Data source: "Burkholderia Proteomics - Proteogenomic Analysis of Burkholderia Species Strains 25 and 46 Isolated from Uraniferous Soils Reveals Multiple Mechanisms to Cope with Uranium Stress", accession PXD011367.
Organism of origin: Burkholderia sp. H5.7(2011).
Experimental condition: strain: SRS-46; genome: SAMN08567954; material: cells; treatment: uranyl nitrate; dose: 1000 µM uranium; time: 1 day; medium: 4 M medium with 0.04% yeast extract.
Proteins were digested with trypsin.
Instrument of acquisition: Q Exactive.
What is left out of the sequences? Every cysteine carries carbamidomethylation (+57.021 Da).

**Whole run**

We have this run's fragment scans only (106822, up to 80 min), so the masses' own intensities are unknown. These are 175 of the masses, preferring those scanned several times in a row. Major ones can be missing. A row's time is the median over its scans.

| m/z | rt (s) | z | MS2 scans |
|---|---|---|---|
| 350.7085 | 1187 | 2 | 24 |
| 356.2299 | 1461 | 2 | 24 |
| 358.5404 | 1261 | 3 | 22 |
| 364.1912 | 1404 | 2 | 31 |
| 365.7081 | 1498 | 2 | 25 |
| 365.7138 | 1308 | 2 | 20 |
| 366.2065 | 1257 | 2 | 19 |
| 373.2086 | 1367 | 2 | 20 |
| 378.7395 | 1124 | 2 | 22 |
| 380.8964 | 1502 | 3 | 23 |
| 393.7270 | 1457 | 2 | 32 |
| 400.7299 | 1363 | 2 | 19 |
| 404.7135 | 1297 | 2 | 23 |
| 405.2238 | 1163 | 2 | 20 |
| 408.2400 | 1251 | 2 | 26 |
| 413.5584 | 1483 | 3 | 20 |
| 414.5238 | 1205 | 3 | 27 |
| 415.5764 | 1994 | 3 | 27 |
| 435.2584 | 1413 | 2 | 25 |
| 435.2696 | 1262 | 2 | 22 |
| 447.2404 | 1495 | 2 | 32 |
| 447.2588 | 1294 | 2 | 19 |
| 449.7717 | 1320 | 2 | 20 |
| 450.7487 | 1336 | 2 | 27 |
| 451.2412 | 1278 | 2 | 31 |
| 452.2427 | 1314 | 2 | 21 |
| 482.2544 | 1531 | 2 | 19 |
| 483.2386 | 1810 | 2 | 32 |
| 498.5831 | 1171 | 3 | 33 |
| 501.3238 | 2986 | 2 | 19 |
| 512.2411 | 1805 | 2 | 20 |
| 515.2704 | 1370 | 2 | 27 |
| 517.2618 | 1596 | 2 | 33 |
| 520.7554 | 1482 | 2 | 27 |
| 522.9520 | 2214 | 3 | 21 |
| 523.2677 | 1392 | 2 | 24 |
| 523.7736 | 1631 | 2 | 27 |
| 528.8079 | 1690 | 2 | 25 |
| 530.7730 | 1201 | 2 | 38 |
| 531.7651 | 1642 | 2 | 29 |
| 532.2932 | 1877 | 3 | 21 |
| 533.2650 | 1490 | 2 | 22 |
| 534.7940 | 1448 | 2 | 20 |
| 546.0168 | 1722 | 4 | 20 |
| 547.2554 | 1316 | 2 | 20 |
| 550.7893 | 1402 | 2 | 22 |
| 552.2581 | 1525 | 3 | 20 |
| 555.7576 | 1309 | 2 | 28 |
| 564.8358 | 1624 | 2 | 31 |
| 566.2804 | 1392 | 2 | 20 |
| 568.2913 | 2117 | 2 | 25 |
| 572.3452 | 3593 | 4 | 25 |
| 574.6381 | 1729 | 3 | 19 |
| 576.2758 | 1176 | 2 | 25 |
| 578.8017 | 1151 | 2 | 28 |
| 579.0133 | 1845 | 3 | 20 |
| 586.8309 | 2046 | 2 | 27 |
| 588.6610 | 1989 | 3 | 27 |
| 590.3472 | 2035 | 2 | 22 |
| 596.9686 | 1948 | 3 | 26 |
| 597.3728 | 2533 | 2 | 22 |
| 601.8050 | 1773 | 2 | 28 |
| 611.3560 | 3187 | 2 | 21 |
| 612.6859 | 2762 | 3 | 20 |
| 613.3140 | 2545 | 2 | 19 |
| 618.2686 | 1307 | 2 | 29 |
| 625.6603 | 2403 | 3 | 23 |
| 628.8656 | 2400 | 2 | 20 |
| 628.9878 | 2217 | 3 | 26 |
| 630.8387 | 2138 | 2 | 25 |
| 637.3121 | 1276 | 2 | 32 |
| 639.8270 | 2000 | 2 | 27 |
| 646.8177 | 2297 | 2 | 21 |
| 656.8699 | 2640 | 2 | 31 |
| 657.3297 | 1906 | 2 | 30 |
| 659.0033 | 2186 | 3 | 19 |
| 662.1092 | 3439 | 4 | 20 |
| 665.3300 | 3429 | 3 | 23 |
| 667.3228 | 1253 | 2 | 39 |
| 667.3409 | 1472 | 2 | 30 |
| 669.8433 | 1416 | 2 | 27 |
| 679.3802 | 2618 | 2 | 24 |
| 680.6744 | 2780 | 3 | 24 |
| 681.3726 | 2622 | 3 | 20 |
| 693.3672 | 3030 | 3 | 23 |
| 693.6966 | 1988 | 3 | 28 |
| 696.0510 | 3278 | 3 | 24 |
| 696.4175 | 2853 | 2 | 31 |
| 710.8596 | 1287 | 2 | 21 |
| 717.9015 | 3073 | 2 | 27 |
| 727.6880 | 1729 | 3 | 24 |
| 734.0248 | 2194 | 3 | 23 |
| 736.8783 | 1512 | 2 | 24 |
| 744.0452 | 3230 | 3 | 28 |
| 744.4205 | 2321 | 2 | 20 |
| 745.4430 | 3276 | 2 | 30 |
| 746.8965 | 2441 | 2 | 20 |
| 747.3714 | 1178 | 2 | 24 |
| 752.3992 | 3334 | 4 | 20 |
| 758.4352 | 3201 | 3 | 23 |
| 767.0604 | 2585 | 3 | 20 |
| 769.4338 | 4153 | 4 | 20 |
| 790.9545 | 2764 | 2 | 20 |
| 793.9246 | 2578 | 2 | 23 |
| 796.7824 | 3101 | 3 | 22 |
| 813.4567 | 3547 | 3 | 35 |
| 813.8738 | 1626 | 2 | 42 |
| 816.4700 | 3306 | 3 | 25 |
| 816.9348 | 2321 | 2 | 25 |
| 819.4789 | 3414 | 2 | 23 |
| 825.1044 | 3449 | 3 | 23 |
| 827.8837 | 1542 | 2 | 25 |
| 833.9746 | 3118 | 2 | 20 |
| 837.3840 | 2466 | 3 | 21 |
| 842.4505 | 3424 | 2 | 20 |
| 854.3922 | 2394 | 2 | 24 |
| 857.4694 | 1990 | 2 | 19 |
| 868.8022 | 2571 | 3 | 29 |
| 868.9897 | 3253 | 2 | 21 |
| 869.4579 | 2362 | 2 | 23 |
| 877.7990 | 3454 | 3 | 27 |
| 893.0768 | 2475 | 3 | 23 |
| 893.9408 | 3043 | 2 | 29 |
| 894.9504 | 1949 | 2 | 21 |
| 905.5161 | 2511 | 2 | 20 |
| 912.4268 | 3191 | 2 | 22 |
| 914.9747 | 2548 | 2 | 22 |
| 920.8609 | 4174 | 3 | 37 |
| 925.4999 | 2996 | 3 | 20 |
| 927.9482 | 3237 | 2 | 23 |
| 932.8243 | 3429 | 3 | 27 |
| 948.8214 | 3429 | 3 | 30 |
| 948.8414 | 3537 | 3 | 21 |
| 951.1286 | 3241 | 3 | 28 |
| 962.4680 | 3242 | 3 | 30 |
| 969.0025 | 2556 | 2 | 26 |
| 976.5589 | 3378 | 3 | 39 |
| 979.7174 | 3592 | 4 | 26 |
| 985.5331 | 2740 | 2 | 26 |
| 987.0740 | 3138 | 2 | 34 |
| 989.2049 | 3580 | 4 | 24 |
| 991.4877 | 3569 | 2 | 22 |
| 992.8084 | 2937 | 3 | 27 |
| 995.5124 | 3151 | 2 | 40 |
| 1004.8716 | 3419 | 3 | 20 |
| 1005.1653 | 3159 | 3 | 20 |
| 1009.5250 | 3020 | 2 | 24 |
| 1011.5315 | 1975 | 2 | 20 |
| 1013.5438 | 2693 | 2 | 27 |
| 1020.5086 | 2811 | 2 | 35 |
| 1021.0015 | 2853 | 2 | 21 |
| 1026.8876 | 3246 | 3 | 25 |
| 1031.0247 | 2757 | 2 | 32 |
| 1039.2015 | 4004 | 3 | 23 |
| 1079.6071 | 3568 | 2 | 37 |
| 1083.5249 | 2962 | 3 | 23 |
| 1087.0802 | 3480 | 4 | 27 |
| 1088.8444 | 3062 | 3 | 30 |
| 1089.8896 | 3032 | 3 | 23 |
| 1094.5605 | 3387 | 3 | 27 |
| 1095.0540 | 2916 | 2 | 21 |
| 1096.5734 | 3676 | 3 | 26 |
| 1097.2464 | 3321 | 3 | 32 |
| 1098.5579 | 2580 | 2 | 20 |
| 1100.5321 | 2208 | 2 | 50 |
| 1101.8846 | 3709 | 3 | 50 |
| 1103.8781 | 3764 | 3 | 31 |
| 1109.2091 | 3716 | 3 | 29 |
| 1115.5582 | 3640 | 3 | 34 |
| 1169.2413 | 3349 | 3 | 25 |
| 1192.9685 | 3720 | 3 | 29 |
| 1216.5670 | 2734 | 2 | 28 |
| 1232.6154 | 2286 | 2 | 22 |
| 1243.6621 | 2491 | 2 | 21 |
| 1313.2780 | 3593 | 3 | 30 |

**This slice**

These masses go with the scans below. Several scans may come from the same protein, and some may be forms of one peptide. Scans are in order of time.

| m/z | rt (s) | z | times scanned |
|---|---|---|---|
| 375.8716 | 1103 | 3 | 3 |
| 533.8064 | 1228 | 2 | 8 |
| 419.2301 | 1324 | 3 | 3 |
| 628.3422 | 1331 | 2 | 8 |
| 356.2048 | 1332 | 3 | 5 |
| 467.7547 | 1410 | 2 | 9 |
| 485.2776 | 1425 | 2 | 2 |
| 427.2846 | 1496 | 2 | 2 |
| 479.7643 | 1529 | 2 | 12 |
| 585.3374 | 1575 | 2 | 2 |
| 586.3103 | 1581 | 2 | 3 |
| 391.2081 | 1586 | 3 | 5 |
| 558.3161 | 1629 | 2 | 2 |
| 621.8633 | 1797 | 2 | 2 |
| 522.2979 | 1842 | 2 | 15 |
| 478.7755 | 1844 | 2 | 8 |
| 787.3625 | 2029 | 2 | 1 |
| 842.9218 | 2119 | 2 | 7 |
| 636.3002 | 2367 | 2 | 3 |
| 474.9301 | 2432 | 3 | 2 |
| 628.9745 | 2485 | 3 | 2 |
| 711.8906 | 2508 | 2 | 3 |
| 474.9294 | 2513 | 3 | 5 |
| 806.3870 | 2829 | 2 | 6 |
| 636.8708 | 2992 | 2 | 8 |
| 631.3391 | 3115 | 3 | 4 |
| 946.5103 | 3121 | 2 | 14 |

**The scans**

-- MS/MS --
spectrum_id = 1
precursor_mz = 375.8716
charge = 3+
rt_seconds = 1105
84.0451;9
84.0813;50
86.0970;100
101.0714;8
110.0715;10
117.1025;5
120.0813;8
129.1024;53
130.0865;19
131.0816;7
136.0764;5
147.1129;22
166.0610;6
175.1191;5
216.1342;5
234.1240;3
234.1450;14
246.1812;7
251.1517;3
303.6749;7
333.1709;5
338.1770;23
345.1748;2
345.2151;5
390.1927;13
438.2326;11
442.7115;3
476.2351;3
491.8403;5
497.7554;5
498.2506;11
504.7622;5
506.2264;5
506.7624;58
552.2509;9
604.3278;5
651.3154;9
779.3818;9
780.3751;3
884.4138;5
Proposed sequence: IHREEVQSK - 0.99
From: Aspartate--tRNA(Asp/Asn) ligase (aspS, A0A108C8B6, Burkholderia ubonensis)
Fragment ions: 147.11 is y1 | 234.15 is y2 | 438.23 is y7++ | 506.76 is y8++ | 338.18 is y8+++ | 251.15 is b2 | 333.17 is b5++ | 129.10 is y1-H2O | 130.09 is y1-NH3 | 216.13 is y2-H2O | 345.17 is y3-NH3 | 497.76 is y8-H2O++ | 498.25 is y8-NH3++ | 552.25 is int(HREE) | 84.05 is imm(E-H2O) | 84.08 is imm(K-NH3) | 86.10 is imm(L/I) | 101.07 is imm(Q) | 110.07 is imm(H)

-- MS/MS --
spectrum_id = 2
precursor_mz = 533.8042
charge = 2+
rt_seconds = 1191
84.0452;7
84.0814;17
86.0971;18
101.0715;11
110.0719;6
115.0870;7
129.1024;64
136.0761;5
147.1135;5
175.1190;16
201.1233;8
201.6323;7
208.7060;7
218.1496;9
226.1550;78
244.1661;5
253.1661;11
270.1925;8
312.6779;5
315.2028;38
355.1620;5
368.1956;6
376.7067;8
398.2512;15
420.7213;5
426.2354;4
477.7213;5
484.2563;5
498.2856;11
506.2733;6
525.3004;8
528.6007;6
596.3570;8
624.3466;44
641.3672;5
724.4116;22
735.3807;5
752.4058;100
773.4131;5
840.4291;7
Proposed sequence: LRQPEQPKA - 0.98
From: Aspartate--tRNA(Asp/Asn) ligase (aspS, A0A108C8B6, Burkholderia ubonensis)
Fragment ions: 218.15 is y2 | 315.20 is y3 | 270.19 is b2 | 398.25 is b3 | 624.35 is b5 | 312.68 is b5++ | 752.41 is b6 | 376.71 is b6++ | 201.12 is y2-NH3 | 426.24 is y4-NH3 | 253.17 is b2-NH3 | 735.38 is b6-NH3 | 368.20 is b6-NH3++ | 724.41 is a6 | 226.16 is int(PK) | 355.16 is int(QPE) | 84.05 is imm(E-H2O) | 84.08 is imm(K-NH3) | 86.10 is imm(L/I) | 101.07 is imm(Q)

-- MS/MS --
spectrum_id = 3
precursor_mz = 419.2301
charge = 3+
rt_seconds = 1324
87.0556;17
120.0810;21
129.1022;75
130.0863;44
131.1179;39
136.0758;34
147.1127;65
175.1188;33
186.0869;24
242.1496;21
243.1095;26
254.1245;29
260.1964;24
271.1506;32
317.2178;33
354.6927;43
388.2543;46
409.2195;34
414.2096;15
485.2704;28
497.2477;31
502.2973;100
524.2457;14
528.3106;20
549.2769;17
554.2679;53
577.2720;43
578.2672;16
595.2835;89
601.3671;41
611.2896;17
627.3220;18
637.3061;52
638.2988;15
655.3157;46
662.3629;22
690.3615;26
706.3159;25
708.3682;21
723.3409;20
Proposed sequence: NRPEGTVNAGLK - 0.99
From: Aspartate--tRNA(Asp/Asn) ligase (aspS, A0A108C8B6, Burkholderia ubonensis)
Fragment ions: 147.11 is y1 | 260.20 is y2 | 317.22 is y3 | 388.25 is y4 | 502.30 is y5 | 601.37 is y6 | 271.15 is b2 | 497.25 is b4 | 554.27 is b5 | 655.32 is b6 | 129.10 is y1-H2O | 130.09 is y1-NH3 | 485.27 is y5-NH3 | 254.12 is b2-NH3 | 637.31 is b6-H2O | 87.06 is a1 | 627.32 is a6 | 186.09 is int(NA) | 242.15 is int(AGL) | 243.11 is int(NAG)

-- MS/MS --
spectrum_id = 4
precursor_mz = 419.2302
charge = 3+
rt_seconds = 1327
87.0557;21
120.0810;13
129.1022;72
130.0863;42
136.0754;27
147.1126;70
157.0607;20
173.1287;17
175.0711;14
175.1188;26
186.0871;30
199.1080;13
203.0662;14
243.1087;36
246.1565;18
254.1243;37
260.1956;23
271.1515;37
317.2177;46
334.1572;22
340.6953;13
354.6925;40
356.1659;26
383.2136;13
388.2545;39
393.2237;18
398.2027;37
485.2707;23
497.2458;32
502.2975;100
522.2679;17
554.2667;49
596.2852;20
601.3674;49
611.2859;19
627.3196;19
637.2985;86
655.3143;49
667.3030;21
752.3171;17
Same precursor as scan 3 and at about the same time. The peaks in common include that scan's b5, b6, y1, y2, y3, y4, y5 and y6.
Proposed sequence: NRPEGTVNAGLK - 0.99
From: Aspartate--tRNA(Asp/Asn) ligase (aspS, A0A108C8B6, Burkholderia ubonensis)
Fragment ions: 147.11 is y1 | 260.20 is y2 | 317.22 is y3 | 388.25 is y4 | 502.30 is y5 | 601.37 is y6 | 271.15 is b2 | 497.25 is b4 | 554.27 is b5 | 655.31 is b6 | 129.10 is y1-H2O | 130.09 is y1-NH3 | 485.27 is y5-NH3 | 254.12 is b2-NH3 | 637.30 is b6-H2O | 87.06 is a1 | 627.32 is a6 | 186.09 is int(NA) | 243.11 is int(NAG)

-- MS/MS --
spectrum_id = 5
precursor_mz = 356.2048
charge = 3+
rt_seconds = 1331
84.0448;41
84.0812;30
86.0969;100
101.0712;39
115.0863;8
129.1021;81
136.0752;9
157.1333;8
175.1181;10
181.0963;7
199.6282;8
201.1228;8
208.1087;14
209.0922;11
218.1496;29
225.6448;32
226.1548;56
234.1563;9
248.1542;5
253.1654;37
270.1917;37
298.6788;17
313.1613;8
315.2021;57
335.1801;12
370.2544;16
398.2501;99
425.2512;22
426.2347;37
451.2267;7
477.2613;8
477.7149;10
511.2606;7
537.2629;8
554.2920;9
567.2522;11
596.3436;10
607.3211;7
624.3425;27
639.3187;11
Same neutral mass as scan 2, at another charge, but 2 min later. Shared peaks include scan 2's b2, b3, b5, y2 and y3.
Proposed sequence: LRQPEQPKA - 0.99
From: Aspartate--tRNA(Asp/Asn) ligase (aspS, A0A108C8B6, Burkholderia ubonensis)
Fragment ions: 218.15 is y2 | 315.20 is y3 | 335.18 is y6++ | 477.26 is y8++ | 270.19 is b2 | 398.25 is b3 | 199.63 is b3++ | 248.15 is b4++ | 624.34 is b5 | 201.12 is y2-NH3 | 425.25 is y4-H2O | 426.23 is y4-NH3 | 554.29 is y5-H2O | 253.17 is b2-NH3 | 607.32 is b5-NH3 | 370.25 is a3 | 226.15 is int(PK) | 511.26 is int(RQPE) | 84.04 is imm(E-H2O) | 84.08 is imm(K-NH3) | 86.10 is imm(L/I) | 101.07 is imm(Q)

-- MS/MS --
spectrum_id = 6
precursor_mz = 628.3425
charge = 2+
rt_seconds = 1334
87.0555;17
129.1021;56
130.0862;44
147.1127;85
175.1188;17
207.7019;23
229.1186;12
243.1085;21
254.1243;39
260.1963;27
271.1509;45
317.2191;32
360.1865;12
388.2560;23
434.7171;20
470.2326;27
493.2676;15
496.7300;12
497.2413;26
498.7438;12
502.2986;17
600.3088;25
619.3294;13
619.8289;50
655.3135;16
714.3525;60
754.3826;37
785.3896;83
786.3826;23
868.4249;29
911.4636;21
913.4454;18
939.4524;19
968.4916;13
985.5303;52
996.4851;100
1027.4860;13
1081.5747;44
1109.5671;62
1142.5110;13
The same neutral mass as scan 4, at another charge and at about the same time. The peaks in common include scan 4's b2, b4, b6, y1, y2, y3, y4 and y5.
Proposed sequence: NRPEGTVNAGLK - 0.99
From: Aspartate--tRNA(Asp/Asn) ligase (aspS, A0A108C8B6, Burkholderia ubonensis)
Fragment ions: 147.11 is y1 | 260.20 is y2 | 317.22 is y3 | 388.26 is y4 | 502.30 is y5 | 985.53 is y10 | 493.27 is y10++ | 271.15 is b2 | 497.24 is b4 | 655.31 is b6 | 754.38 is b7 | 868.42 is b8 | 434.72 is b8++ | 939.45 is b9 | 470.23 is b9++ | 996.49 is b10 | 498.74 is b10++ | 1109.57 is b11 | 129.10 is y1-H2O | 130.09 is y1-NH3 | 254.12 is b2-NH3 | 87.06 is a1 | 911.46 is a9 | 968.49 is a10 | 1081.57 is a11 | 619.33 is parent-H2O++ | 619.83 is parent-NH3++ | 243.11 is int(NAG)

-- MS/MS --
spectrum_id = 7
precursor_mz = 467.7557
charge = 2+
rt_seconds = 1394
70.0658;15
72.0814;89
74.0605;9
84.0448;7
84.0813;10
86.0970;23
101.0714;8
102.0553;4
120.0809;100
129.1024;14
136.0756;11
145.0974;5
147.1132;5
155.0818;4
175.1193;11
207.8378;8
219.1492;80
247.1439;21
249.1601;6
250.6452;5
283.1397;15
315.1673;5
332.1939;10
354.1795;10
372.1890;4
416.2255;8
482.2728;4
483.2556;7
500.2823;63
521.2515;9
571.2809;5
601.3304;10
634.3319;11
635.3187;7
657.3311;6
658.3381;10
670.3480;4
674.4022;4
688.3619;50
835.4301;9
Proposed sequence: VFSTPANAK - 0.99
From: Aspartate--tRNA(Asp/Asn) ligase (aspS, A0A108C8B6, Burkholderia ubonensis)
Fragment ions: 147.11 is y1 | 332.19 is y3 | 500.28 is y5 | 250.65 is y5++ | 601.33 is y6 | 688.36 is y7 | 835.43 is y8 | 247.14 is b2 | 129.10 is y1-H2O | 315.17 is y3-NH3 | 483.26 is y5-NH3 | 670.35 is y7-H2O | 219.15 is a2 | 283.14 is int(PAN) | 354.18 is int(PANA) | 70.07 is imm(P) | 72.08 is imm(V) | 74.06 is imm(T) | 84.08 is imm(K-NH3) | 120.08 is imm(F)

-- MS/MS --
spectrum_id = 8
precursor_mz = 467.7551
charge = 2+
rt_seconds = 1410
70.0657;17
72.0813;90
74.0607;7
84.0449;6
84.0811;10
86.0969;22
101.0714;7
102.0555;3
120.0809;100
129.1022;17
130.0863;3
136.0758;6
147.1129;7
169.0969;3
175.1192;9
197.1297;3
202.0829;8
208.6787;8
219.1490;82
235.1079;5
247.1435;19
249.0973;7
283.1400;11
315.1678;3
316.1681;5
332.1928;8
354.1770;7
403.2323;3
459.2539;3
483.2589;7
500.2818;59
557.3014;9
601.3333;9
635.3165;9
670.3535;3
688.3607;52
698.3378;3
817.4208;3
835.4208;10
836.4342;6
The same precursor as scan 7 and at about the same time. The peaks in common include scan 7's b2, y1, y3, y5, y6, y7 and y8.
Proposed sequence: VFSTPANAK - 0.99
From: Aspartate--tRNA(Asp/Asn) ligase (aspS, A0A108C8B6, Burkholderia ubonensis)
Fragment ions: 147.11 is y1 | 332.19 is y3 | 403.23 is y4 | 500.28 is y5 | 601.33 is y6 | 688.36 is y7 | 835.42 is y8 | 247.14 is b2 | 129.10 is y1-H2O | 130.09 is y1-NH3 | 315.17 is y3-NH3 | 483.26 is y5-NH3 | 670.35 is y7-H2O | 817.42 is y8-H2O | 316.17 is b3-H2O | 219.15 is a2 | 169.10 is int(PA) | 235.11 is int(FS) | 283.14 is int(PAN) | 354.18 is int(PANA) | 70.07 is imm(P) | 72.08 is imm(V) | 74.06 is imm(T) | 84.08 is imm(K-NH3) | 120.08 is imm(F)

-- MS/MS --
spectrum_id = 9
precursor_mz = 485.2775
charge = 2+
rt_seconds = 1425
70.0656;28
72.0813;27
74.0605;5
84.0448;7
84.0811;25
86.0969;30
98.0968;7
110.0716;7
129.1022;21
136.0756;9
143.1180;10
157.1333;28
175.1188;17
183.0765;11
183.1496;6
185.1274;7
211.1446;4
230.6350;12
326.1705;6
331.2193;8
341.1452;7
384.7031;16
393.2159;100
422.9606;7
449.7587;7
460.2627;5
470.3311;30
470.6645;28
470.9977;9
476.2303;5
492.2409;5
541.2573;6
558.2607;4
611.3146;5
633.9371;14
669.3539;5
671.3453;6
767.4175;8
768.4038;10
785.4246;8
Proposed sequence: ALPLDERR - 0.85 / none of these - 0.15
From: Uncharacterized protein (DM43_2261, A0AA88Z2K7, Burkholderia cepacia)
Fragment ions: 175.12 is y1 | 331.22 is y2 | 460.26 is y3 | 785.42 is y6 | 393.22 is y6++ | 449.76 is y7++ | 185.13 is b2 | 558.26 is y4-NH3 | 671.35 is y5-NH3 | 767.42 is y6-H2O | 768.40 is y6-NH3 | 384.70 is y6-NH3++ | 157.13 is a2 | 183.15 is int(LP-CO) | 211.14 is int(LP) | 326.17 is int(PLD) | 611.31 is int(PLDER) | 70.07 is imm(P) | 84.04 is imm(E-H2O) | 86.10 is imm(L/I)

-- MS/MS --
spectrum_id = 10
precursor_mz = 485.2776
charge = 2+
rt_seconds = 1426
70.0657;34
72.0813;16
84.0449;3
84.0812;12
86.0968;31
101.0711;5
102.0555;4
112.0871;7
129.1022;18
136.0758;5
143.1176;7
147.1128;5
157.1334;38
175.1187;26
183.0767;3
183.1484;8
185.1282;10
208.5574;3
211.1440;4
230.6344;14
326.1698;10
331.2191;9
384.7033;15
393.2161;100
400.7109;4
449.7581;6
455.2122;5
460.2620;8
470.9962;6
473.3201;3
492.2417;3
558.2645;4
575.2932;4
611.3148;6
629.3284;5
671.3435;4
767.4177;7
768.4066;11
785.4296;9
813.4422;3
Same precursor as scan 9 and at about the same time. The peaks in common include scan 9's b2, y1, y2, y3, y6, y6++ and y7++.
Proposed sequence: ALPLDERR - 0.95
From: Uncharacterized protein (DM43_2261, A0AA88Z2K7, Burkholderia cepacia)
Fragment ions: 175.12 is y1 | 331.22 is y2 | 460.26 is y3 | 575.29 is y4 | 785.43 is y6 | 393.22 is y6++ | 449.76 is y7++ | 185.13 is b2 | 558.26 is y4-NH3 | 671.34 is y5-NH3 | 767.42 is y6-H2O | 384.70 is y6-NH3++ | 157.13 is a2 | 183.15 is int(LP-CO) | 211.14 is int(LP) | 326.17 is int(PLD) | 455.21 is int(PLDE) | 611.31 is int(PLDER) | 70.07 is imm(P) | 84.04 is imm(E-H2O) | 86.10 is imm(L/I) | 102.06 is imm(E) | 112.09 is imm(R-NH3)

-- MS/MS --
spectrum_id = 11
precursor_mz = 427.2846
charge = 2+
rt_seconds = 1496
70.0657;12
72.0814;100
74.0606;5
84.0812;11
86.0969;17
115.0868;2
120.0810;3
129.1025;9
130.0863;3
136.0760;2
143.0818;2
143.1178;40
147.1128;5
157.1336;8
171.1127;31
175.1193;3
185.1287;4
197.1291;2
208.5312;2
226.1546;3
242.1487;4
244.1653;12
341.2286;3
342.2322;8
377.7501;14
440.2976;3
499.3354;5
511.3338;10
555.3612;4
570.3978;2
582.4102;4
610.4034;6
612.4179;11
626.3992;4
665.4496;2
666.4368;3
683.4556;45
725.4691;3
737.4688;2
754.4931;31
Proposed sequence: VAALRVPK - 0.99
From: Aspartate--tRNA(Asp/Asn) ligase (aspS, A0A108C8B6, Burkholderia ubonensis)
Fragment ions: 147.11 is y1 | 244.17 is y2 | 499.34 is y4 | 612.42 is y5 | 683.46 is y6 | 342.23 is y6++ | 754.49 is y7 | 377.75 is y7++ | 171.11 is b2 | 242.15 is b3 | 511.33 is b5 | 610.40 is b6 | 129.10 is y1-H2O | 130.09 is y1-NH3 | 226.15 is y2-H2O | 737.47 is y7-NH3 | 143.12 is a2 | 582.41 is a6 | 115.09 is int(AA-CO) | 143.08 is int(AA) | 157.13 is int(AL-CO) | 185.13 is int(AL) | 197.13 is int(VP) | 341.23 is int(ALR) | 440.30 is int(ALRV) | 70.07 is imm(P) | 72.08 is imm(V) | 84.08 is imm(K-NH3) | 86.10 is imm(L/I)

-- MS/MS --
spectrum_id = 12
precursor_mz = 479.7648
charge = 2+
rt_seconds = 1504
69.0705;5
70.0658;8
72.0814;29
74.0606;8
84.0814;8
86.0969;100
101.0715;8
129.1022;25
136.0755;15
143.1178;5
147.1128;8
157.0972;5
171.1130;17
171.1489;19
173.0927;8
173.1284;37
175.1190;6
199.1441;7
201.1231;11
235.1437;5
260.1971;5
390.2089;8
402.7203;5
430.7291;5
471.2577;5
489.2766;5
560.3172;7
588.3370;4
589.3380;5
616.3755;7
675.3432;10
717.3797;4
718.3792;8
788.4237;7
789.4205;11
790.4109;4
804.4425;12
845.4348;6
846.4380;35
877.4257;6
Proposed sequence: IGAEEAQLK - 0.99
From: Aspartate--tRNA(Asp/Asn) ligase (aspS, A0A108C8B6, Burkholderia ubonensis)
Fragment ions: 147.11 is y1 | 260.20 is y2 | 588.34 is y5 | 717.38 is y6 | 788.42 is y7 | 845.43 is y8 | 171.11 is b2 | 129.10 is y1-H2O | 143.12 is a2 | 84.08 is imm(K-NH3) | 86.10 is imm(L/I) | 101.07 is imm(Q)
Likely interfering peptide: ATLDAVGGTR [z=2] - 173.09 is b2 | 175.12 is y1 | 390.21 is y4 | 489.28 is y5 | 560.32 is y6 | 675.34 is y7

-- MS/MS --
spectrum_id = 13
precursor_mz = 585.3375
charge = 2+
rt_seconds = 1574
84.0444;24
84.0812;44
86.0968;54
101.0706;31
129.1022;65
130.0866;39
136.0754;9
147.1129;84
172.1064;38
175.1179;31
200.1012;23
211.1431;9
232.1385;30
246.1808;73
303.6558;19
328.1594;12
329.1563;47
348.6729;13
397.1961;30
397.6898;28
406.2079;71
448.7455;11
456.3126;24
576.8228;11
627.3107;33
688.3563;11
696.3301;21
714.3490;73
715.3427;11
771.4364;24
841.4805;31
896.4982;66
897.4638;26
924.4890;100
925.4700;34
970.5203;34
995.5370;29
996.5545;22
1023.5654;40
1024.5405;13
Proposed sequence: GRDGLQSPIVK - 0.99
From: Aspartate--tRNA(Asp/Asn) ligase (aspS, A0A108C8B6, Burkholderia ubonensis)
Fragment ions: 147.11 is y1 | 246.18 is y2 | 456.31 is y4 | 329.16 is b3 | 627.31 is b6 | 714.35 is b7 | 406.21 is b8++ | 924.49 is b9 | 1023.57 is b10 | 129.10 is y1-H2O | 130.09 is y1-NH3 | 696.33 is b7-H2O | 348.67 is b7-H2O++ | 397.20 is b8-H2O++ | 397.69 is b8-NH3++ | 896.50 is a9 | 576.82 is parent-NH3++ | 211.14 is int(PI) | 84.04 is imm(Q-NH3) | 84.08 is imm(K-NH3) | 86.10 is imm(L/I) | 101.07 is imm(Q)

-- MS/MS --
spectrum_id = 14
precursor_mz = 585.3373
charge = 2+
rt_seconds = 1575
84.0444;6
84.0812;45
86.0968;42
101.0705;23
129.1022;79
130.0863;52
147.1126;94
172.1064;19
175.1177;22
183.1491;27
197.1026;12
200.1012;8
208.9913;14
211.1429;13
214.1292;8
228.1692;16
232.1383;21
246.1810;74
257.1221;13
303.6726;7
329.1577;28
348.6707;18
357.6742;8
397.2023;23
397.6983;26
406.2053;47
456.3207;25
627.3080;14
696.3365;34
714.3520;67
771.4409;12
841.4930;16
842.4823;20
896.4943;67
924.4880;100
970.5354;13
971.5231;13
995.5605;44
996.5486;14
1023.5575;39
The same precursor as scan 13 and at about the same time. Recurring here: that scan's b3, b7, b8++, b9, b10, y1, y2 and y4.
Proposed sequence: GRDGLQSPIVK - 0.99
From: Aspartate--tRNA(Asp/Asn) ligase (aspS, A0A108C8B6, Burkholderia ubonensis)
Fragment ions: 147.11 is y1 | 246.18 is y2 | 456.32 is y4 | 214.13 is b2 | 329.16 is b3 | 714.35 is b7 | 406.21 is b8++ | 924.49 is b9 | 1023.56 is b10 | 129.10 is y1-H2O | 130.09 is y1-NH3 | 228.17 is y2-H2O | 197.10 is b2-NH3 | 696.34 is b7-H2O | 348.67 is b7-H2O++ | 397.20 is b8-H2O++ | 896.49 is a9 | 995.56 is a10 | 183.15 is int(PI-CO) | 211.14 is int(PI) | 84.04 is imm(Q-NH3) | 84.08 is imm(K-NH3) | 86.10 is imm(L/I) | 101.07 is imm(Q)

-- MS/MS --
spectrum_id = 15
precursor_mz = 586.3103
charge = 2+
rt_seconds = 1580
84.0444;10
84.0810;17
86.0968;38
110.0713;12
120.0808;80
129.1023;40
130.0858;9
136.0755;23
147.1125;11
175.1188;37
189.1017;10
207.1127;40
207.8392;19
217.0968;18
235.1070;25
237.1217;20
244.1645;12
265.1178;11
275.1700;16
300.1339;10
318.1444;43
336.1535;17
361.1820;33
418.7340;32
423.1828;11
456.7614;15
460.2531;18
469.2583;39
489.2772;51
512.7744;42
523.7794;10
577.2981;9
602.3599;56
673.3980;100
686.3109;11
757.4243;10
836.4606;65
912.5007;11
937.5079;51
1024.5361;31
Proposed sequence: FSTYAIKGER - 0.99
From: Aspartate 1-decarboxylase (panD, A0AA88ZAQ5, Burkholderia cepacia)
Fragment ions: 175.12 is y1 | 361.18 is y3 | 489.28 is y4 | 602.36 is y5 | 673.40 is y6 | 836.46 is y7 | 418.73 is y7++ | 937.51 is y8 | 469.26 is y8++ | 1024.54 is y9 | 512.77 is y9++ | 235.11 is b2 | 336.15 is b3 | 460.25 is y8-H2O++ | 217.10 is b2-H2O | 318.14 is b3-H2O | 207.11 is a2 | 577.30 is parent-H2O++ | 237.12 is int(TY-CO) | 265.12 is int(TY) | 84.04 is imm(E-H2O) | 84.08 is imm(K-NH3) | 86.10 is imm(L/I) | 120.08 is imm(F) | 136.08 is imm(Y)

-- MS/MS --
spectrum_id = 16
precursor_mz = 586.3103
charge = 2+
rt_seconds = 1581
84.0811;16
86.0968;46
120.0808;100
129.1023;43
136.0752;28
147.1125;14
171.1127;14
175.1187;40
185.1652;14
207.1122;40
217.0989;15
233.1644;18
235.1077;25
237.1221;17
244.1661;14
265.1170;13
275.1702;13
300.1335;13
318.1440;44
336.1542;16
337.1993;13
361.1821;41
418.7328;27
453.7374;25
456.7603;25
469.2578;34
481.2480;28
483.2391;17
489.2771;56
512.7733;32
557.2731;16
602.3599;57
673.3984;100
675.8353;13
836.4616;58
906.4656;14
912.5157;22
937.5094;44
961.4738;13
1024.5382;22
The same precursor as scan 15 and at about the same time. Shared peaks include scan 15's y5, y6, y7, y7++, y8, y8++, y9 and y9++.
Proposed sequence: FSTYAIKGER - 0.99
From: Aspartate 1-decarboxylase (panD, A0AA88ZAQ5, Burkholderia cepacia)
Fragment ions: 175.12 is y1 | 361.18 is y3 | 489.28 is y4 | 602.36 is y5 | 673.40 is y6 | 337.20 is y6++ | 836.46 is y7 | 418.73 is y7++ | 937.51 is y8 | 469.26 is y8++ | 1024.54 is y9 | 512.77 is y9++ | 235.11 is b2 | 336.15 is b3 | 217.10 is b2-H2O | 318.14 is b3-H2O | 207.11 is a2 | 237.12 is int(TY-CO) | 265.12 is int(TY) | 84.08 is imm(K-NH3) | 86.10 is imm(L/I) | 120.08 is imm(F) | 136.08 is imm(Y)

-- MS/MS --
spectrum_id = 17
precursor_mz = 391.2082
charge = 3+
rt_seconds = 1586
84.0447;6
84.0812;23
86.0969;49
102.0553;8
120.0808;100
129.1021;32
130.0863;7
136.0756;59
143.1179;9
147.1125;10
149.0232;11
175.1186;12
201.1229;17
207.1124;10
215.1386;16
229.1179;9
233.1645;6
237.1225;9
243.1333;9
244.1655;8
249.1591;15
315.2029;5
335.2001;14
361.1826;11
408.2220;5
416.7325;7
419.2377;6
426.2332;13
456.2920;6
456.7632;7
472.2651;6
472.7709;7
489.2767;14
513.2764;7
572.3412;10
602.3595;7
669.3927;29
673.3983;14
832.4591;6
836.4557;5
The same neutral mass as scan 15, in a different charge state and at about the same time. Recurring here: scan 15's y1, y3, y4, y5, y6 and y7.
Proposed sequence: FSTYAIKGER - 0.99
From: Aspartate 1-decarboxylase (panD, A0AA88ZAQ5, Burkholderia cepacia)
Fragment ions: 175.12 is y1 | 361.18 is y3 | 489.28 is y4 | 602.36 is y5 | 673.40 is y6 | 836.46 is y7 | 207.11 is a2 | 84.04 is imm(E-H2O) | 84.08 is imm(K-NH3) | 86.10 is imm(L/I) | 102.06 is imm(E) | 120.08 is imm(F) | 136.08 is imm(Y)
Likely interfering peptide: VELYPEKAPK [z=3] - 147.11 is y1 | 229.12 is b2 | 244.17 is y2 | 315.20 is y3 | 572.34 is y5 | 669.39 is y6 | 832.46 is y7

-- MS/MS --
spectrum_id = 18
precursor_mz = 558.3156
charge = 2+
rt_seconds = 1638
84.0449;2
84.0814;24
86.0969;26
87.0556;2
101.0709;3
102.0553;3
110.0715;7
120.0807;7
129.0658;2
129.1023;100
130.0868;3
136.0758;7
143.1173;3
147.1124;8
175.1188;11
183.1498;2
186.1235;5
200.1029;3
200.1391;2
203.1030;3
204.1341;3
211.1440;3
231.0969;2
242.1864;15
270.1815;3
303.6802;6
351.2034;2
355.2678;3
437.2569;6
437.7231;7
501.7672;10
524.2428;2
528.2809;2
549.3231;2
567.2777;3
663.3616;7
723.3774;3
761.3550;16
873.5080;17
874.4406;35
Proposed sequence: LKIGHSEFGK - 0.99
From: Aspartate--tRNA(Asp/Asn) ligase (aspS, A0A108C8B6, Burkholderia ubonensis)
Fragment ions: 147.11 is y1 | 204.13 is y2 | 351.20 is y3 | 567.28 is y5 | 761.36 is y7 | 874.44 is y8 | 437.72 is y8++ | 501.77 is y9++ | 242.19 is b2 | 355.27 is b3 | 129.10 is y1-H2O | 130.09 is y1-NH3 | 186.12 is y2-H2O | 84.04 is imm(E-H2O) | 84.08 is imm(K-NH3) | 86.10 is imm(L/I) | 102.06 is imm(E) | 110.07 is imm(H) | 120.08 is imm(F)

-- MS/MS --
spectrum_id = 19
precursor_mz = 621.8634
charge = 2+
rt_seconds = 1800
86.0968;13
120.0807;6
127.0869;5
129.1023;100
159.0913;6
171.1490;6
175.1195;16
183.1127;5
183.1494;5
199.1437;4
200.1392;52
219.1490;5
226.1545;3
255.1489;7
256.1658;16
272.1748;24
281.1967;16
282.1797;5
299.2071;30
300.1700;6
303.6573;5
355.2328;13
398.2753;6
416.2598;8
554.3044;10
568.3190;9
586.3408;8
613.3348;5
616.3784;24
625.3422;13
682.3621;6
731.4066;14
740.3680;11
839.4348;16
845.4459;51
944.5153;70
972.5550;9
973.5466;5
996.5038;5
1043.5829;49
Proposed sequence: AKVVNDSLGALR - 0.99
From: Aspartate--tRNA(Asp/Asn) ligase (aspS, A0A108C8B6, Burkholderia ubonensis)
Fragment ions: 175.12 is y1 | 416.26 is y4 | 616.38 is y6 | 731.41 is y7 | 845.45 is y8 | 944.52 is y9 | 1043.58 is y10 | 586.34 is y11++ | 200.14 is b2 | 299.21 is b3 | 398.28 is b4 | 183.11 is b2-NH3 | 281.20 is b3-H2O | 282.18 is b3-NH3 | 171.15 is int(VV-CO) | 199.14 is int(VV) | 355.23 is int(LGAL) | 86.10 is imm(L/I)

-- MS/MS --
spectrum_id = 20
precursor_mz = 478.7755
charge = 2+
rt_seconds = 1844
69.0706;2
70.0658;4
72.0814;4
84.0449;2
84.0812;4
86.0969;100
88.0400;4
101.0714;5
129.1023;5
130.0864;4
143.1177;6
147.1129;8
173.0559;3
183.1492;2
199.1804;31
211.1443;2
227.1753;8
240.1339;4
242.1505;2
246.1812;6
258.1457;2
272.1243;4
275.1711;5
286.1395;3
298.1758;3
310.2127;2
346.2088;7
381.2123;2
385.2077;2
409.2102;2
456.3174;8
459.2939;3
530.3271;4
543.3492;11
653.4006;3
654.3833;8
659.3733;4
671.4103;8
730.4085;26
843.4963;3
Compared with scan 14, this peptide measures about 213.12 Da lighter. Recurring here: scan 14's y1, y2 and y4.
Proposed sequence: DGLQSPIVK - 0.99
From: Aspartate--tRNA(Asp/Asn) ligase (aspS, A0A108C8B6, Burkholderia ubonensis)
Fragment ions: 147.11 is y1 | 246.18 is y2 | 456.32 is y4 | 543.35 is y5 | 671.41 is y6 | 173.06 is b2 | 286.14 is b3 | 129.10 is y1-H2O | 130.09 is y1-NH3 | 653.40 is y6-H2O | 654.38 is y6-NH3 | 88.04 is a1 | 258.15 is a3 | 183.15 is int(PI-CO) | 211.14 is int(PI) | 242.15 is int(LQ) | 298.18 is int(SPI) | 310.21 is int(PIV) | 70.07 is imm(P) | 72.08 is imm(V) | 84.04 is imm(Q-NH3) | 84.08 is imm(K-NH3) | 86.10 is imm(L/I) | 101.07 is imm(Q)

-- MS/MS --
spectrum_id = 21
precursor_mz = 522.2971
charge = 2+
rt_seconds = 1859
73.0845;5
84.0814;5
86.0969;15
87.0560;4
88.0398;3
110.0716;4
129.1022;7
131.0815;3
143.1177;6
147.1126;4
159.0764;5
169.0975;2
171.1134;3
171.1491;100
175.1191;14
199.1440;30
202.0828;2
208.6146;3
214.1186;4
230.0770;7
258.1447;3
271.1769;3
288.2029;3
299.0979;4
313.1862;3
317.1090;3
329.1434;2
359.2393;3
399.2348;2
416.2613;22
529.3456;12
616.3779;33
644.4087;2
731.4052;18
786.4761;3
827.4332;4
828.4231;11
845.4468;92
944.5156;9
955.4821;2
Against scan 19, this peptide measures about 199.13 Da lighter. Recurring here: scan 19's y1, y4, y6, y7, y8 and y9. Moved by the same mass: scan 19's b4 to 199.14 (b2 here).
Proposed sequence: VVNDSLGALR - 0.99
From: Aspartate--tRNA(Asp/Asn) ligase (aspS, A0A108C8B6, Burkholderia ubonensis)
Fragment ions: 175.12 is y1 | 288.20 is y2 | 359.24 is y3 | 416.26 is y4 | 529.35 is y5 | 616.38 is y6 | 731.41 is y7 | 845.45 is y8 | 944.52 is y9 | 199.14 is b2 | 313.19 is b3 | 271.18 is y2-NH3 | 399.23 is y4-NH3 | 827.43 is y8-H2O | 828.42 is y8-NH3 | 171.15 is a2 | 143.12 is int(LG-CO) | 171.11 is int(LG) | 202.08 is int(ND-CO) | 214.12 is int(VN) | 230.08 is int(ND) | 258.14 is int(SLG) | 299.10 is int(NDS-H2O) | 317.11 is int(NDS) | 329.14 is int(VND) | 86.10 is imm(L/I) | 87.06 is imm(N) | 88.04 is imm(D)

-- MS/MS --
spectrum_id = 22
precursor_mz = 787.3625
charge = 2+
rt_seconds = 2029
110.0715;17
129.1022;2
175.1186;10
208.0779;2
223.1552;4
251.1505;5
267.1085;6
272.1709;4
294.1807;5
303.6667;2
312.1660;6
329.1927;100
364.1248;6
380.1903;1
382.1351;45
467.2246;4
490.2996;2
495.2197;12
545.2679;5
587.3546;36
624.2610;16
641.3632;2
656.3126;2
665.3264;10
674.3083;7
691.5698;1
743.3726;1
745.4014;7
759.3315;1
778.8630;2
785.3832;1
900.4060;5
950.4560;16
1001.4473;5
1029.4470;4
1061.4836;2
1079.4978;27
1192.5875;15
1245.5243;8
Proposed sequence: DEHLEYLETDPGR - 0.99
From: Aspartate--tRNA(Asp/Asn) ligase (aspS, A0A108C8B6, Burkholderia ubonensis)
Fragment ions: 175.12 is y1 | 329.19 is y3 | 545.27 is y5 | 674.31 is y6 | 950.46 is y8 | 1079.50 is y9 | 1192.59 is y10 | 665.33 is y11++ | 382.14 is b3 | 495.22 is b4 | 624.26 is b5 | 900.41 is b7 | 1029.45 is b8 | 1245.52 is b10 | 312.17 is y3-NH3 | 1061.48 is y9-H2O | 364.12 is b3-H2O | 467.22 is a4 | 223.16 is int(HL-CO) | 251.15 is int(HL) | 267.11 is int(EH) | 380.19 is int(EHL) | 110.07 is imm(H)

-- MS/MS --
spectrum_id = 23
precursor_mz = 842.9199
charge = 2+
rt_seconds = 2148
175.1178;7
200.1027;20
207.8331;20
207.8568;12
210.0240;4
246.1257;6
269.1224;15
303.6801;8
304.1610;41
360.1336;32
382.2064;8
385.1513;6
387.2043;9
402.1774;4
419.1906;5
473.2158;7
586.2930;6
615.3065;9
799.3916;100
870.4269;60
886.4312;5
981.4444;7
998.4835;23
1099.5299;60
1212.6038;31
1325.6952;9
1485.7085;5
Proposed sequence: AQCLLTQAPSPVDER - 0.99
From: Aspartate--tRNA(Asp/Asn) ligase (aspS, A0A108C8B6, Burkholderia ubonensis)
Fragment ions: 175.12 is y1 | 304.16 is y2 | 419.19 is y3 | 615.31 is y5 | 799.39 is y7 | 870.43 is y8 | 998.48 is y9 | 1099.53 is y10 | 1212.60 is y11 | 1325.70 is y12 | 1485.71 is y13 | 200.10 is b2 | 360.13 is b3 | 473.22 is b4 | 586.29 is b5 | 886.43 is b8 | 981.44 is y9-NH3 | 387.20 is int(CLL) | 402.18 is int(QCL)

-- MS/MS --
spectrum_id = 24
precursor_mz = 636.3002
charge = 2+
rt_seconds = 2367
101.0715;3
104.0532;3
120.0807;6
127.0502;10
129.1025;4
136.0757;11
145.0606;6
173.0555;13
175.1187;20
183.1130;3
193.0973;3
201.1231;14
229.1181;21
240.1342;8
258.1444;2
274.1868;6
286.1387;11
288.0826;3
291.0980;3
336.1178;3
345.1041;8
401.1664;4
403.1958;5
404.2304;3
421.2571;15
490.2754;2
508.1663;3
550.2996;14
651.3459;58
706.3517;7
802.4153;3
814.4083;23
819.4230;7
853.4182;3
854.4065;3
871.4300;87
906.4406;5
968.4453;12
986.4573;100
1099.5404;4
Proposed sequence: GDIDGYTEFVR - 0.99
From: Aspartate--tRNA(Asp/Asn) ligase (aspS, A0A108C8B6, Burkholderia ubonensis)
Fragment ions: 175.12 is y1 | 274.19 is y2 | 421.26 is y3 | 550.30 is y4 | 651.35 is y5 | 814.41 is y6 | 871.43 is y7 | 986.46 is y8 | 1099.54 is y9 | 173.06 is b2 | 286.14 is b3 | 401.17 is b4 | 404.23 is y3-NH3 | 853.42 is y7-H2O | 854.41 is y7-NH3 | 968.45 is y8-H2O | 145.06 is a2 | 258.14 is a3 | 201.12 is int(DI-CO) | 229.12 is int(DI) | 336.12 is int(DGY) | 120.08 is imm(F) | 136.08 is imm(Y)

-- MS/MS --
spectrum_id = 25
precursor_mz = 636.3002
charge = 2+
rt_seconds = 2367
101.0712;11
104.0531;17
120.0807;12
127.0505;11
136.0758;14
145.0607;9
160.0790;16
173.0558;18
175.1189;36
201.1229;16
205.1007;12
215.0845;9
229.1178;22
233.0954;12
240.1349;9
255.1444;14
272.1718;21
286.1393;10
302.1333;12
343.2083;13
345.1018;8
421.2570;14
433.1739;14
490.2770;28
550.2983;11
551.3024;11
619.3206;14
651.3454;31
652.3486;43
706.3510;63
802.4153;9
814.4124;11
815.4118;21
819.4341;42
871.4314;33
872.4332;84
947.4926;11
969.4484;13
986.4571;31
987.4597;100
The same precursor as scan 24 and at about the same time. Recurring here: that scan's b3, y1, y3, y4, y5, y6, y7 and y8.
Proposed sequence: GDIDGYTEFVR - 0.99
From: Aspartate--tRNA(Asp/Asn) ligase (aspS, A0A108C8B6, Burkholderia ubonensis)
Fragment ions: 175.12 is y1 | 421.26 is y3 | 550.30 is y4 | 651.35 is y5 | 814.41 is y6 | 871.43 is y7 | 986.46 is y8 | 173.06 is b2 | 286.14 is b3 | 145.06 is a2 | 120.08 is imm(F) | 136.08 is imm(Y)

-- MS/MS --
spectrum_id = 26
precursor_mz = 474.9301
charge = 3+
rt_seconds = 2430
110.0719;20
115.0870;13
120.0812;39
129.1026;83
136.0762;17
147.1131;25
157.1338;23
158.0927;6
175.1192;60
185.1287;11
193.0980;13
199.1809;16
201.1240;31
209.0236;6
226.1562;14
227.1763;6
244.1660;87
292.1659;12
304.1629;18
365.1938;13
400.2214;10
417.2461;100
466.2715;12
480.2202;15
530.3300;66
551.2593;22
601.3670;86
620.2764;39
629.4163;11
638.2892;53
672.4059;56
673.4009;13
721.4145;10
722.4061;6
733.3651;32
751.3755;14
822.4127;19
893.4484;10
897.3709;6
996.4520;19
Proposed sequence: NLHDASIAAILER - 0.99
From: Aspartate--tRNA(Asp/Asn) ligase (aspS, A0A108C8B6, Burkholderia ubonensis)
Fragment ions: 175.12 is y1 | 304.16 is y2 | 417.25 is y3 | 530.33 is y4 | 601.37 is y5 | 672.41 is y6 | 365.19 is b3 | 480.22 is b4 | 551.26 is b5 | 638.29 is b6 | 751.38 is b7 | 822.41 is b8 | 893.45 is b9 | 158.09 is y1-NH3 | 400.22 is y3-NH3 | 620.28 is b6-H2O | 733.37 is b7-H2O | 157.13 is int(IA-CO) | 185.13 is int(IA) | 199.18 is int(IL-CO) | 201.12 is int(SI) | 227.18 is int(IL) | 110.07 is imm(H)

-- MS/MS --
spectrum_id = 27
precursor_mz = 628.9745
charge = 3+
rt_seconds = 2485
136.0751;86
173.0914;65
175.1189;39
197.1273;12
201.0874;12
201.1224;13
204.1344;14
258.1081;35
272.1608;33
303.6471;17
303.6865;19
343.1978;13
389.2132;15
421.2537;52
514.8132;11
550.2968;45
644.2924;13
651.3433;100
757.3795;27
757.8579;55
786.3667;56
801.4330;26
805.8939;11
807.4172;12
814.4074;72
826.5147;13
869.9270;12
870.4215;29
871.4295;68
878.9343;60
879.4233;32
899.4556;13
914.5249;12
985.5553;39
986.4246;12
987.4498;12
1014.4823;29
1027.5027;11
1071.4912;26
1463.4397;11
Compared with scan 24, the neutral mass is about 613.32 Da heavier. Shared peaks include that scan's y1, y3, y4, y5, y6 and y7. Shifted by that mass: that scan's b2 to 786.37 (b8 here), b3 to 899.46 (b9 here), b4 to 1014.48 (b10 here).
Proposed sequence: GAELSRGDIDGYTEFVR - 0.99
From: a variant or close relative of Aspartate--tRNA(Asp/Asn) ligase (aspS, A0A108C8B6, Burkholderia ubonensis)
Fragment ions: 175.12 is y1 | 421.25 is y3 | 550.30 is y4 | 651.34 is y5 | 814.41 is y6 | 871.43 is y7 | 757.86 is y13++ | 878.93 is y15++ | 258.11 is b3 | 786.37 is b8 | 899.46 is b9 | 1014.48 is b10 | 805.89 is y14-NH3++ | 869.93 is y15-H2O++ | 870.42 is y15-NH3++ | 201.09 is int(AE) | 201.12 is int(LS) | 136.08 is imm(Y)
Likely interfering peptide: TAVALDAIINQK [z=2] - 173.09 is b2 | 272.16 is b3 | 343.20 is b4 | 389.21 is y3 | 914.52 is y8

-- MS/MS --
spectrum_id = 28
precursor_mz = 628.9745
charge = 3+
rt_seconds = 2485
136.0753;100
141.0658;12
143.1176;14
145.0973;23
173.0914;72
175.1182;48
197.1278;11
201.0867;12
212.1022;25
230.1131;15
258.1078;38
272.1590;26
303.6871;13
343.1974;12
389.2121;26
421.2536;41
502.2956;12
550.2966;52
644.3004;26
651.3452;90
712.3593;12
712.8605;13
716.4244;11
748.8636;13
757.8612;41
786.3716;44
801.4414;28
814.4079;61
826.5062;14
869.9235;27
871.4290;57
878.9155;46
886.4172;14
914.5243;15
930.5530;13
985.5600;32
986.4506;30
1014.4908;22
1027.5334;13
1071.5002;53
The same precursor as scan 27 and at about the same time. Shared peaks include scan 27's y1, y3, y4, y5, y6, y7, y13++ and y15++.
Proposed sequence: GAELSRGDIDGYTEFVR - 0.99
From: a variant or close relative of Aspartate--tRNA(Asp/Asn) ligase (aspS, A0A108C8B6, Burkholderia ubonensis)
Fragment ions: 175.12 is y1 | 421.25 is y3 | 550.30 is y4 | 651.35 is y5 | 814.41 is y6 | 871.43 is y7 | 986.45 is y8 | 757.86 is y13++ | 878.92 is y15++ | 258.11 is b3 | 786.37 is b8 | 1014.49 is b10 | 1071.50 is b11 | 748.86 is y13-H2O++ | 869.92 is y15-H2O++ | 230.11 is a3 | 201.09 is int(AE) | 136.08 is imm(Y)
Likely interfering peptide: TAVALDAIINQK [z=2] - 173.09 is b2 | 272.16 is b3 | 343.20 is b4 | 389.21 is y3 | 502.30 is y4 | 801.44 is y7 | 914.52 is y8 | 985.56 is y9

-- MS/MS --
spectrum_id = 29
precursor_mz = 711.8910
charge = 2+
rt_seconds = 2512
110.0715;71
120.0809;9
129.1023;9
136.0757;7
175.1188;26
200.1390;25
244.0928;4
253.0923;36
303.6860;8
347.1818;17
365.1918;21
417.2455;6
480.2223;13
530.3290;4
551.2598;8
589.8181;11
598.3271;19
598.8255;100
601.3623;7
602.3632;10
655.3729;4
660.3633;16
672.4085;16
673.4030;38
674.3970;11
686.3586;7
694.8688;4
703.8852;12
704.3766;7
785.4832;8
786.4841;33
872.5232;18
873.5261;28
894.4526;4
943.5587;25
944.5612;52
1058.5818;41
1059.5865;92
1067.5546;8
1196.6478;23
The same neutral mass as scan 26, at another charge. The peaks in common include scan 26's b3, b4, b5, y1, y3, y4, y5 and y6.
Proposed sequence: NLHDASIAAILER - 0.99
From: Aspartate--tRNA(Asp/Asn) ligase (aspS, A0A108C8B6, Burkholderia ubonensis)
Fragment ions: 175.12 is y1 | 417.25 is y3 | 530.33 is y4 | 601.36 is y5 | 672.41 is y6 | 785.48 is y7 | 872.52 is y8 | 943.56 is y9 | 1058.58 is y10 | 598.33 is y11++ | 365.19 is b3 | 480.22 is b4 | 551.26 is b5 | 655.37 is y6-NH3 | 589.82 is y11-NH3++ | 347.18 is b3-H2O | 200.14 is a2 | 110.07 is imm(H)

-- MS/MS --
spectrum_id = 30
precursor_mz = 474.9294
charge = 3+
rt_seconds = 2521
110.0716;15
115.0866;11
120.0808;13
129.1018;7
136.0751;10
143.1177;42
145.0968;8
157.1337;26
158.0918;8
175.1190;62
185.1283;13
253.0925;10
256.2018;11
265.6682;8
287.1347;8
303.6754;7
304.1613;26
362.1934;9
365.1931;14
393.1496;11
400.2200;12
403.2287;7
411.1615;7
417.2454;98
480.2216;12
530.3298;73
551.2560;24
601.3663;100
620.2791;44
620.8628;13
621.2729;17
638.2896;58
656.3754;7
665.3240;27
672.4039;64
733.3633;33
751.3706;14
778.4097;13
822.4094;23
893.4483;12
Same neutral mass as scan 29, at another charge and at about the same time. The peaks in common include scan 29's b3, b4, b5, y1, y3, y4, y5 and y6.
Proposed sequence: NLHDASIAAILER - 0.99
From: Aspartate--tRNA(Asp/Asn) ligase (aspS, A0A108C8B6, Burkholderia ubonensis)
Fragment ions: 175.12 is y1 | 304.16 is y2 | 417.25 is y3 | 530.33 is y4 | 265.67 is y4++ | 601.37 is y5 | 672.40 is y6 | 365.19 is b3 | 480.22 is b4 | 551.26 is b5 | 638.29 is b6 | 751.37 is b7 | 822.41 is b8 | 893.45 is b9 | 158.09 is y1-NH3 | 287.13 is y2-NH3 | 400.22 is y3-NH3 | 620.28 is b6-H2O | 733.36 is b7-H2O | 157.13 is int(IA-CO) | 185.13 is int(IA) | 253.09 is int(HD) | 411.16 is int(HDAS) | 110.07 is imm(H)

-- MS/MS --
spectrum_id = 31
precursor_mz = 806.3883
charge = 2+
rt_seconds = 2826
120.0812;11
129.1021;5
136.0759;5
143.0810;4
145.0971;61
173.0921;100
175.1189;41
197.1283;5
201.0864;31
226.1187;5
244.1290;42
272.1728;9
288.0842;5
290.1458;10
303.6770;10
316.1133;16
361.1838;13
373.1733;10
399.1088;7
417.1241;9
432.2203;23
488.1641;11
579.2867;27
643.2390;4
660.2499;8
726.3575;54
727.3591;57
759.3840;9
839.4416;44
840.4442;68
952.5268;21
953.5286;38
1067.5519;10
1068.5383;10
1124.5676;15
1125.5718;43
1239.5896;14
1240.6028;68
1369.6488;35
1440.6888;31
Proposed sequence: not identified

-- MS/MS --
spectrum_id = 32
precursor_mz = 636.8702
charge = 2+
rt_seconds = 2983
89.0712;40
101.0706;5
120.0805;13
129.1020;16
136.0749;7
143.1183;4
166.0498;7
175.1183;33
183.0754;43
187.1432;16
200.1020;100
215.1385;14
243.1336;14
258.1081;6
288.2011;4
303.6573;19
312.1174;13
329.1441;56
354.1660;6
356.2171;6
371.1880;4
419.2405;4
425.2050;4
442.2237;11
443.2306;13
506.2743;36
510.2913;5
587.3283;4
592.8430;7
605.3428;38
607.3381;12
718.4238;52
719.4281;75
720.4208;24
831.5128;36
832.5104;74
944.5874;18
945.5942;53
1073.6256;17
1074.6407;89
Proposed sequence: AQELLIVSMIR - 0.50 / AQELLLVSMIR - 0.50
The I/L forms fit the peaks equally well.
From: Uncharacterized protein (DM43_2261, A0AA88Z2K7, Burkholderia cepacia)
Fragment ions for the leading candidate: 175.12 is y1 | 288.20 is y2 | 419.24 is y3 | 506.27 is y4 | 605.34 is y5 | 718.42 is y6 | 831.51 is y7 | 944.59 is y8 | 1073.63 is y9 | 200.10 is b2 | 329.14 is b3 | 442.22 is b4 | 587.33 is y5-H2O | 592.84 is y10-NH3++ | 183.08 is b2-NH3 | 312.12 is b3-NH3 | 425.21 is b4-NH3 | 215.14 is int(EL-CO) | 243.13 is int(EL) | 258.11 is int(QE) | 356.22 is int(ELL) | 371.19 is int(QEL) | 101.07 is imm(Q)

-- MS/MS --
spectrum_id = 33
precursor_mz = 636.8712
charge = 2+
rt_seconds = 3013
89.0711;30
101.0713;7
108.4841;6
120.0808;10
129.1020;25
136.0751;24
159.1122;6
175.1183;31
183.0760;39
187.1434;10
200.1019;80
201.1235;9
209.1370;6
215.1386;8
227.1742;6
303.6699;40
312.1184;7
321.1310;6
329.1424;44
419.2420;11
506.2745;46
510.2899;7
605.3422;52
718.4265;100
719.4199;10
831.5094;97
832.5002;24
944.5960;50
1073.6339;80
Proposed sequence: AQELLIVSMIR - 0.50 / AQELLLVSMIR - 0.50
The I/L forms fit the peaks equally well.
From: Uncharacterized protein (DM43_2261, A0AA88Z2K7, Burkholderia cepacia)
Fragment ions for the leading candidate: 175.12 is y1 | 419.24 is y3 | 506.27 is y4 | 605.34 is y5 | 718.43 is y6 | 831.51 is y7 | 944.60 is y8 | 1073.63 is y9 | 200.10 is b2 | 329.14 is b3 | 183.08 is b2-NH3 | 312.12 is b3-NH3 | 227.17 is int(LL) | 101.07 is imm(Q)

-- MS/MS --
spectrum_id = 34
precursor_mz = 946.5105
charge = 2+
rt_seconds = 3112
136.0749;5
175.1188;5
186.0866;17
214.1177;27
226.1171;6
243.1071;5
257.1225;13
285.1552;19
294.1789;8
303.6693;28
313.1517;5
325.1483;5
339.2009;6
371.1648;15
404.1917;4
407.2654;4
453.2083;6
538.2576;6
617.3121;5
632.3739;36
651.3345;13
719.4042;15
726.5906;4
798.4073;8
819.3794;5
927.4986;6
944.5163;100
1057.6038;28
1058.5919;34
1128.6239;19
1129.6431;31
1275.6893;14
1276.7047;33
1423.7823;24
Proposed sequence: VNAGQFFALPQSPQLFK - 0.99
From: Aspartate--tRNA(Asp/Asn) ligase (aspS, A0A108C8B6, Burkholderia ubonensis)
Fragment ions: 294.18 is y2 | 407.27 is y3 | 632.37 is y5 | 719.40 is y6 | 944.52 is y8 | 1057.60 is y9 | 1128.62 is y10 | 1275.69 is y11 | 214.12 is b2 | 285.16 is b3 | 617.31 is b6 | 927.50 is y8-NH3 | 325.15 is b4-NH3 | 453.21 is b5-NH3 | 186.09 is int(NA) | 226.12 is int(PQ) | 243.11 is int(NAG) | 257.12 is int(AGQ) | 313.15 is int(PQS) | 339.20 is int(LPQ) | 371.16 is int(NAGQ) | 404.19 is int(AGQF) | 538.26 is int(PQSPQ)

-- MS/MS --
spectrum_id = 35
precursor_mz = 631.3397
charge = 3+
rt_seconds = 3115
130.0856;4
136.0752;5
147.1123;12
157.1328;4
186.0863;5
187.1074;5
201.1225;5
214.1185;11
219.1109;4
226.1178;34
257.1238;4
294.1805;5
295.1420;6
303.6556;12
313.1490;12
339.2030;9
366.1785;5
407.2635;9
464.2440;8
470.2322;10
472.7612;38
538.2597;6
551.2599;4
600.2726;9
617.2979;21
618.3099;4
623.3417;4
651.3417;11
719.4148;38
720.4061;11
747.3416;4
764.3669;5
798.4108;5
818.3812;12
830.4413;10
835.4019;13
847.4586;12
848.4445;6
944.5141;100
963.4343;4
The same neutral mass as scan 34, at another charge and at about the same time. Shared peaks include that scan's b2, b6, y2, y3, y6 and y8.
Proposed sequence: VNAGQFFALPQSPQLFK - 0.98
From: Aspartate--tRNA(Asp/Asn) ligase (aspS, A0A108C8B6, Burkholderia ubonensis)
Fragment ions: 147.11 is y1 | 294.18 is y2 | 407.26 is y3 | 719.41 is y6 | 847.46 is y7 | 944.51 is y8 | 472.76 is y8++ | 214.12 is b2 | 470.23 is b5 | 617.30 is b6 | 764.37 is b7 | 835.40 is b8 | 130.09 is y1-NH3 | 830.44 is y7-NH3 | 464.24 is y8-NH3++ | 600.27 is b6-NH3 | 747.34 is b7-NH3 | 818.38 is b8-NH3 | 186.09 is int(NA) | 219.11 is int(FA) | 226.12 is int(PQ) | 257.12 is int(AGQ) | 295.14 is int(FF) | 313.15 is int(PQS) | 339.20 is int(LPQ) | 366.18 is int(FFA) | 538.26 is int(PQSPQ) | 651.34 is int(PQSPQL)

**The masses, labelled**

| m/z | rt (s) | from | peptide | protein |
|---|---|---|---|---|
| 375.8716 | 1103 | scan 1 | IHREEVQSK | aspS |
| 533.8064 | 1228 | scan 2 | LRQPEQPKA | aspS |
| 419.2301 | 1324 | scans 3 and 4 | NRPEGTVNAGLK | aspS |
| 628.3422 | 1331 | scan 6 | NRPEGTVNAGLK | aspS |
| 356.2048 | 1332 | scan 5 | LRQPEQPKA | aspS |
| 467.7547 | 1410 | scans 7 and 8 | VFSTPANAK | aspS |
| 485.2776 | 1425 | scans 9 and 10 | ALPLDERR | Uncharacterized protein (A0AA88Z2K7) |
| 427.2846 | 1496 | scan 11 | VAALRVPK | aspS |
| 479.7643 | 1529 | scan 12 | IGAEEAQLK | aspS |
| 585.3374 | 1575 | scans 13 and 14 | GRDGLQSPIVK | aspS |
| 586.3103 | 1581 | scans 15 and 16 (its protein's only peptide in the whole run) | FSTYAIKGER | panD (rests on one peptide) |
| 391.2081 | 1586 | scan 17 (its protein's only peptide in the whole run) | FSTYAIKGER | panD (rests on one peptide) |
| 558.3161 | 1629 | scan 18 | LKIGHSEFGK | aspS |
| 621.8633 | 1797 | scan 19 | AKVVNDSLGALR | aspS |
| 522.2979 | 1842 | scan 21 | VVNDSLGALR | aspS |
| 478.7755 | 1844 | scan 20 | DGLQSPIVK | aspS |
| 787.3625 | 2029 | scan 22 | DEHLEYLETDPGR | aspS |
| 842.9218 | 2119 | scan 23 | AQCLLTQAPSPVDER | aspS |
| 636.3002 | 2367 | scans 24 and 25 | GDIDGYTEFVR | aspS |
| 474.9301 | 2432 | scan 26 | NLHDASIAAILER | aspS |
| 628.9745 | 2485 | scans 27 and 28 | GAELSRGDIDGYTEFVR | a variant or close relative of aspS |
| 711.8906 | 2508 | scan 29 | NLHDASIAAILER | aspS |
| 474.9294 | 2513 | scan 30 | NLHDASIAAILER | aspS |
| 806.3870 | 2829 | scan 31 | unknown | - |
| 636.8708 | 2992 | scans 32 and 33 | AQELLIVSMIR (I or L uncertain) | Uncharacterized protein (A0AA88Z2K7) |
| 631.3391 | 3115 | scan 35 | VNAGQFFALPQSPQLFK | aspS |
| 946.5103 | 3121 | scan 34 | VNAGQFFALPQSPQLFK | aspS |

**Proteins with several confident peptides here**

- Scans 1, 2, 3, 4, 5, 6, 7, 8, 11, 12, 13, 14, 18, 19, 20, 21, 22, 23, 24, 25, 26, 27, 28, 29, 30, 34 and 35: 17 peptides of Aspartate--tRNA(Asp/Asn) ligase (aspS, A0A108C8B6, Burkholderia ubonensis) or of its close relatives.
- Scans 9, 10, 32 and 33: 2 peptides of Uncharacterized protein (DM43_2261, A0AA88Z2K7, Burkholderia cepacia). These scans cover residues 12-30 of its 75 residues.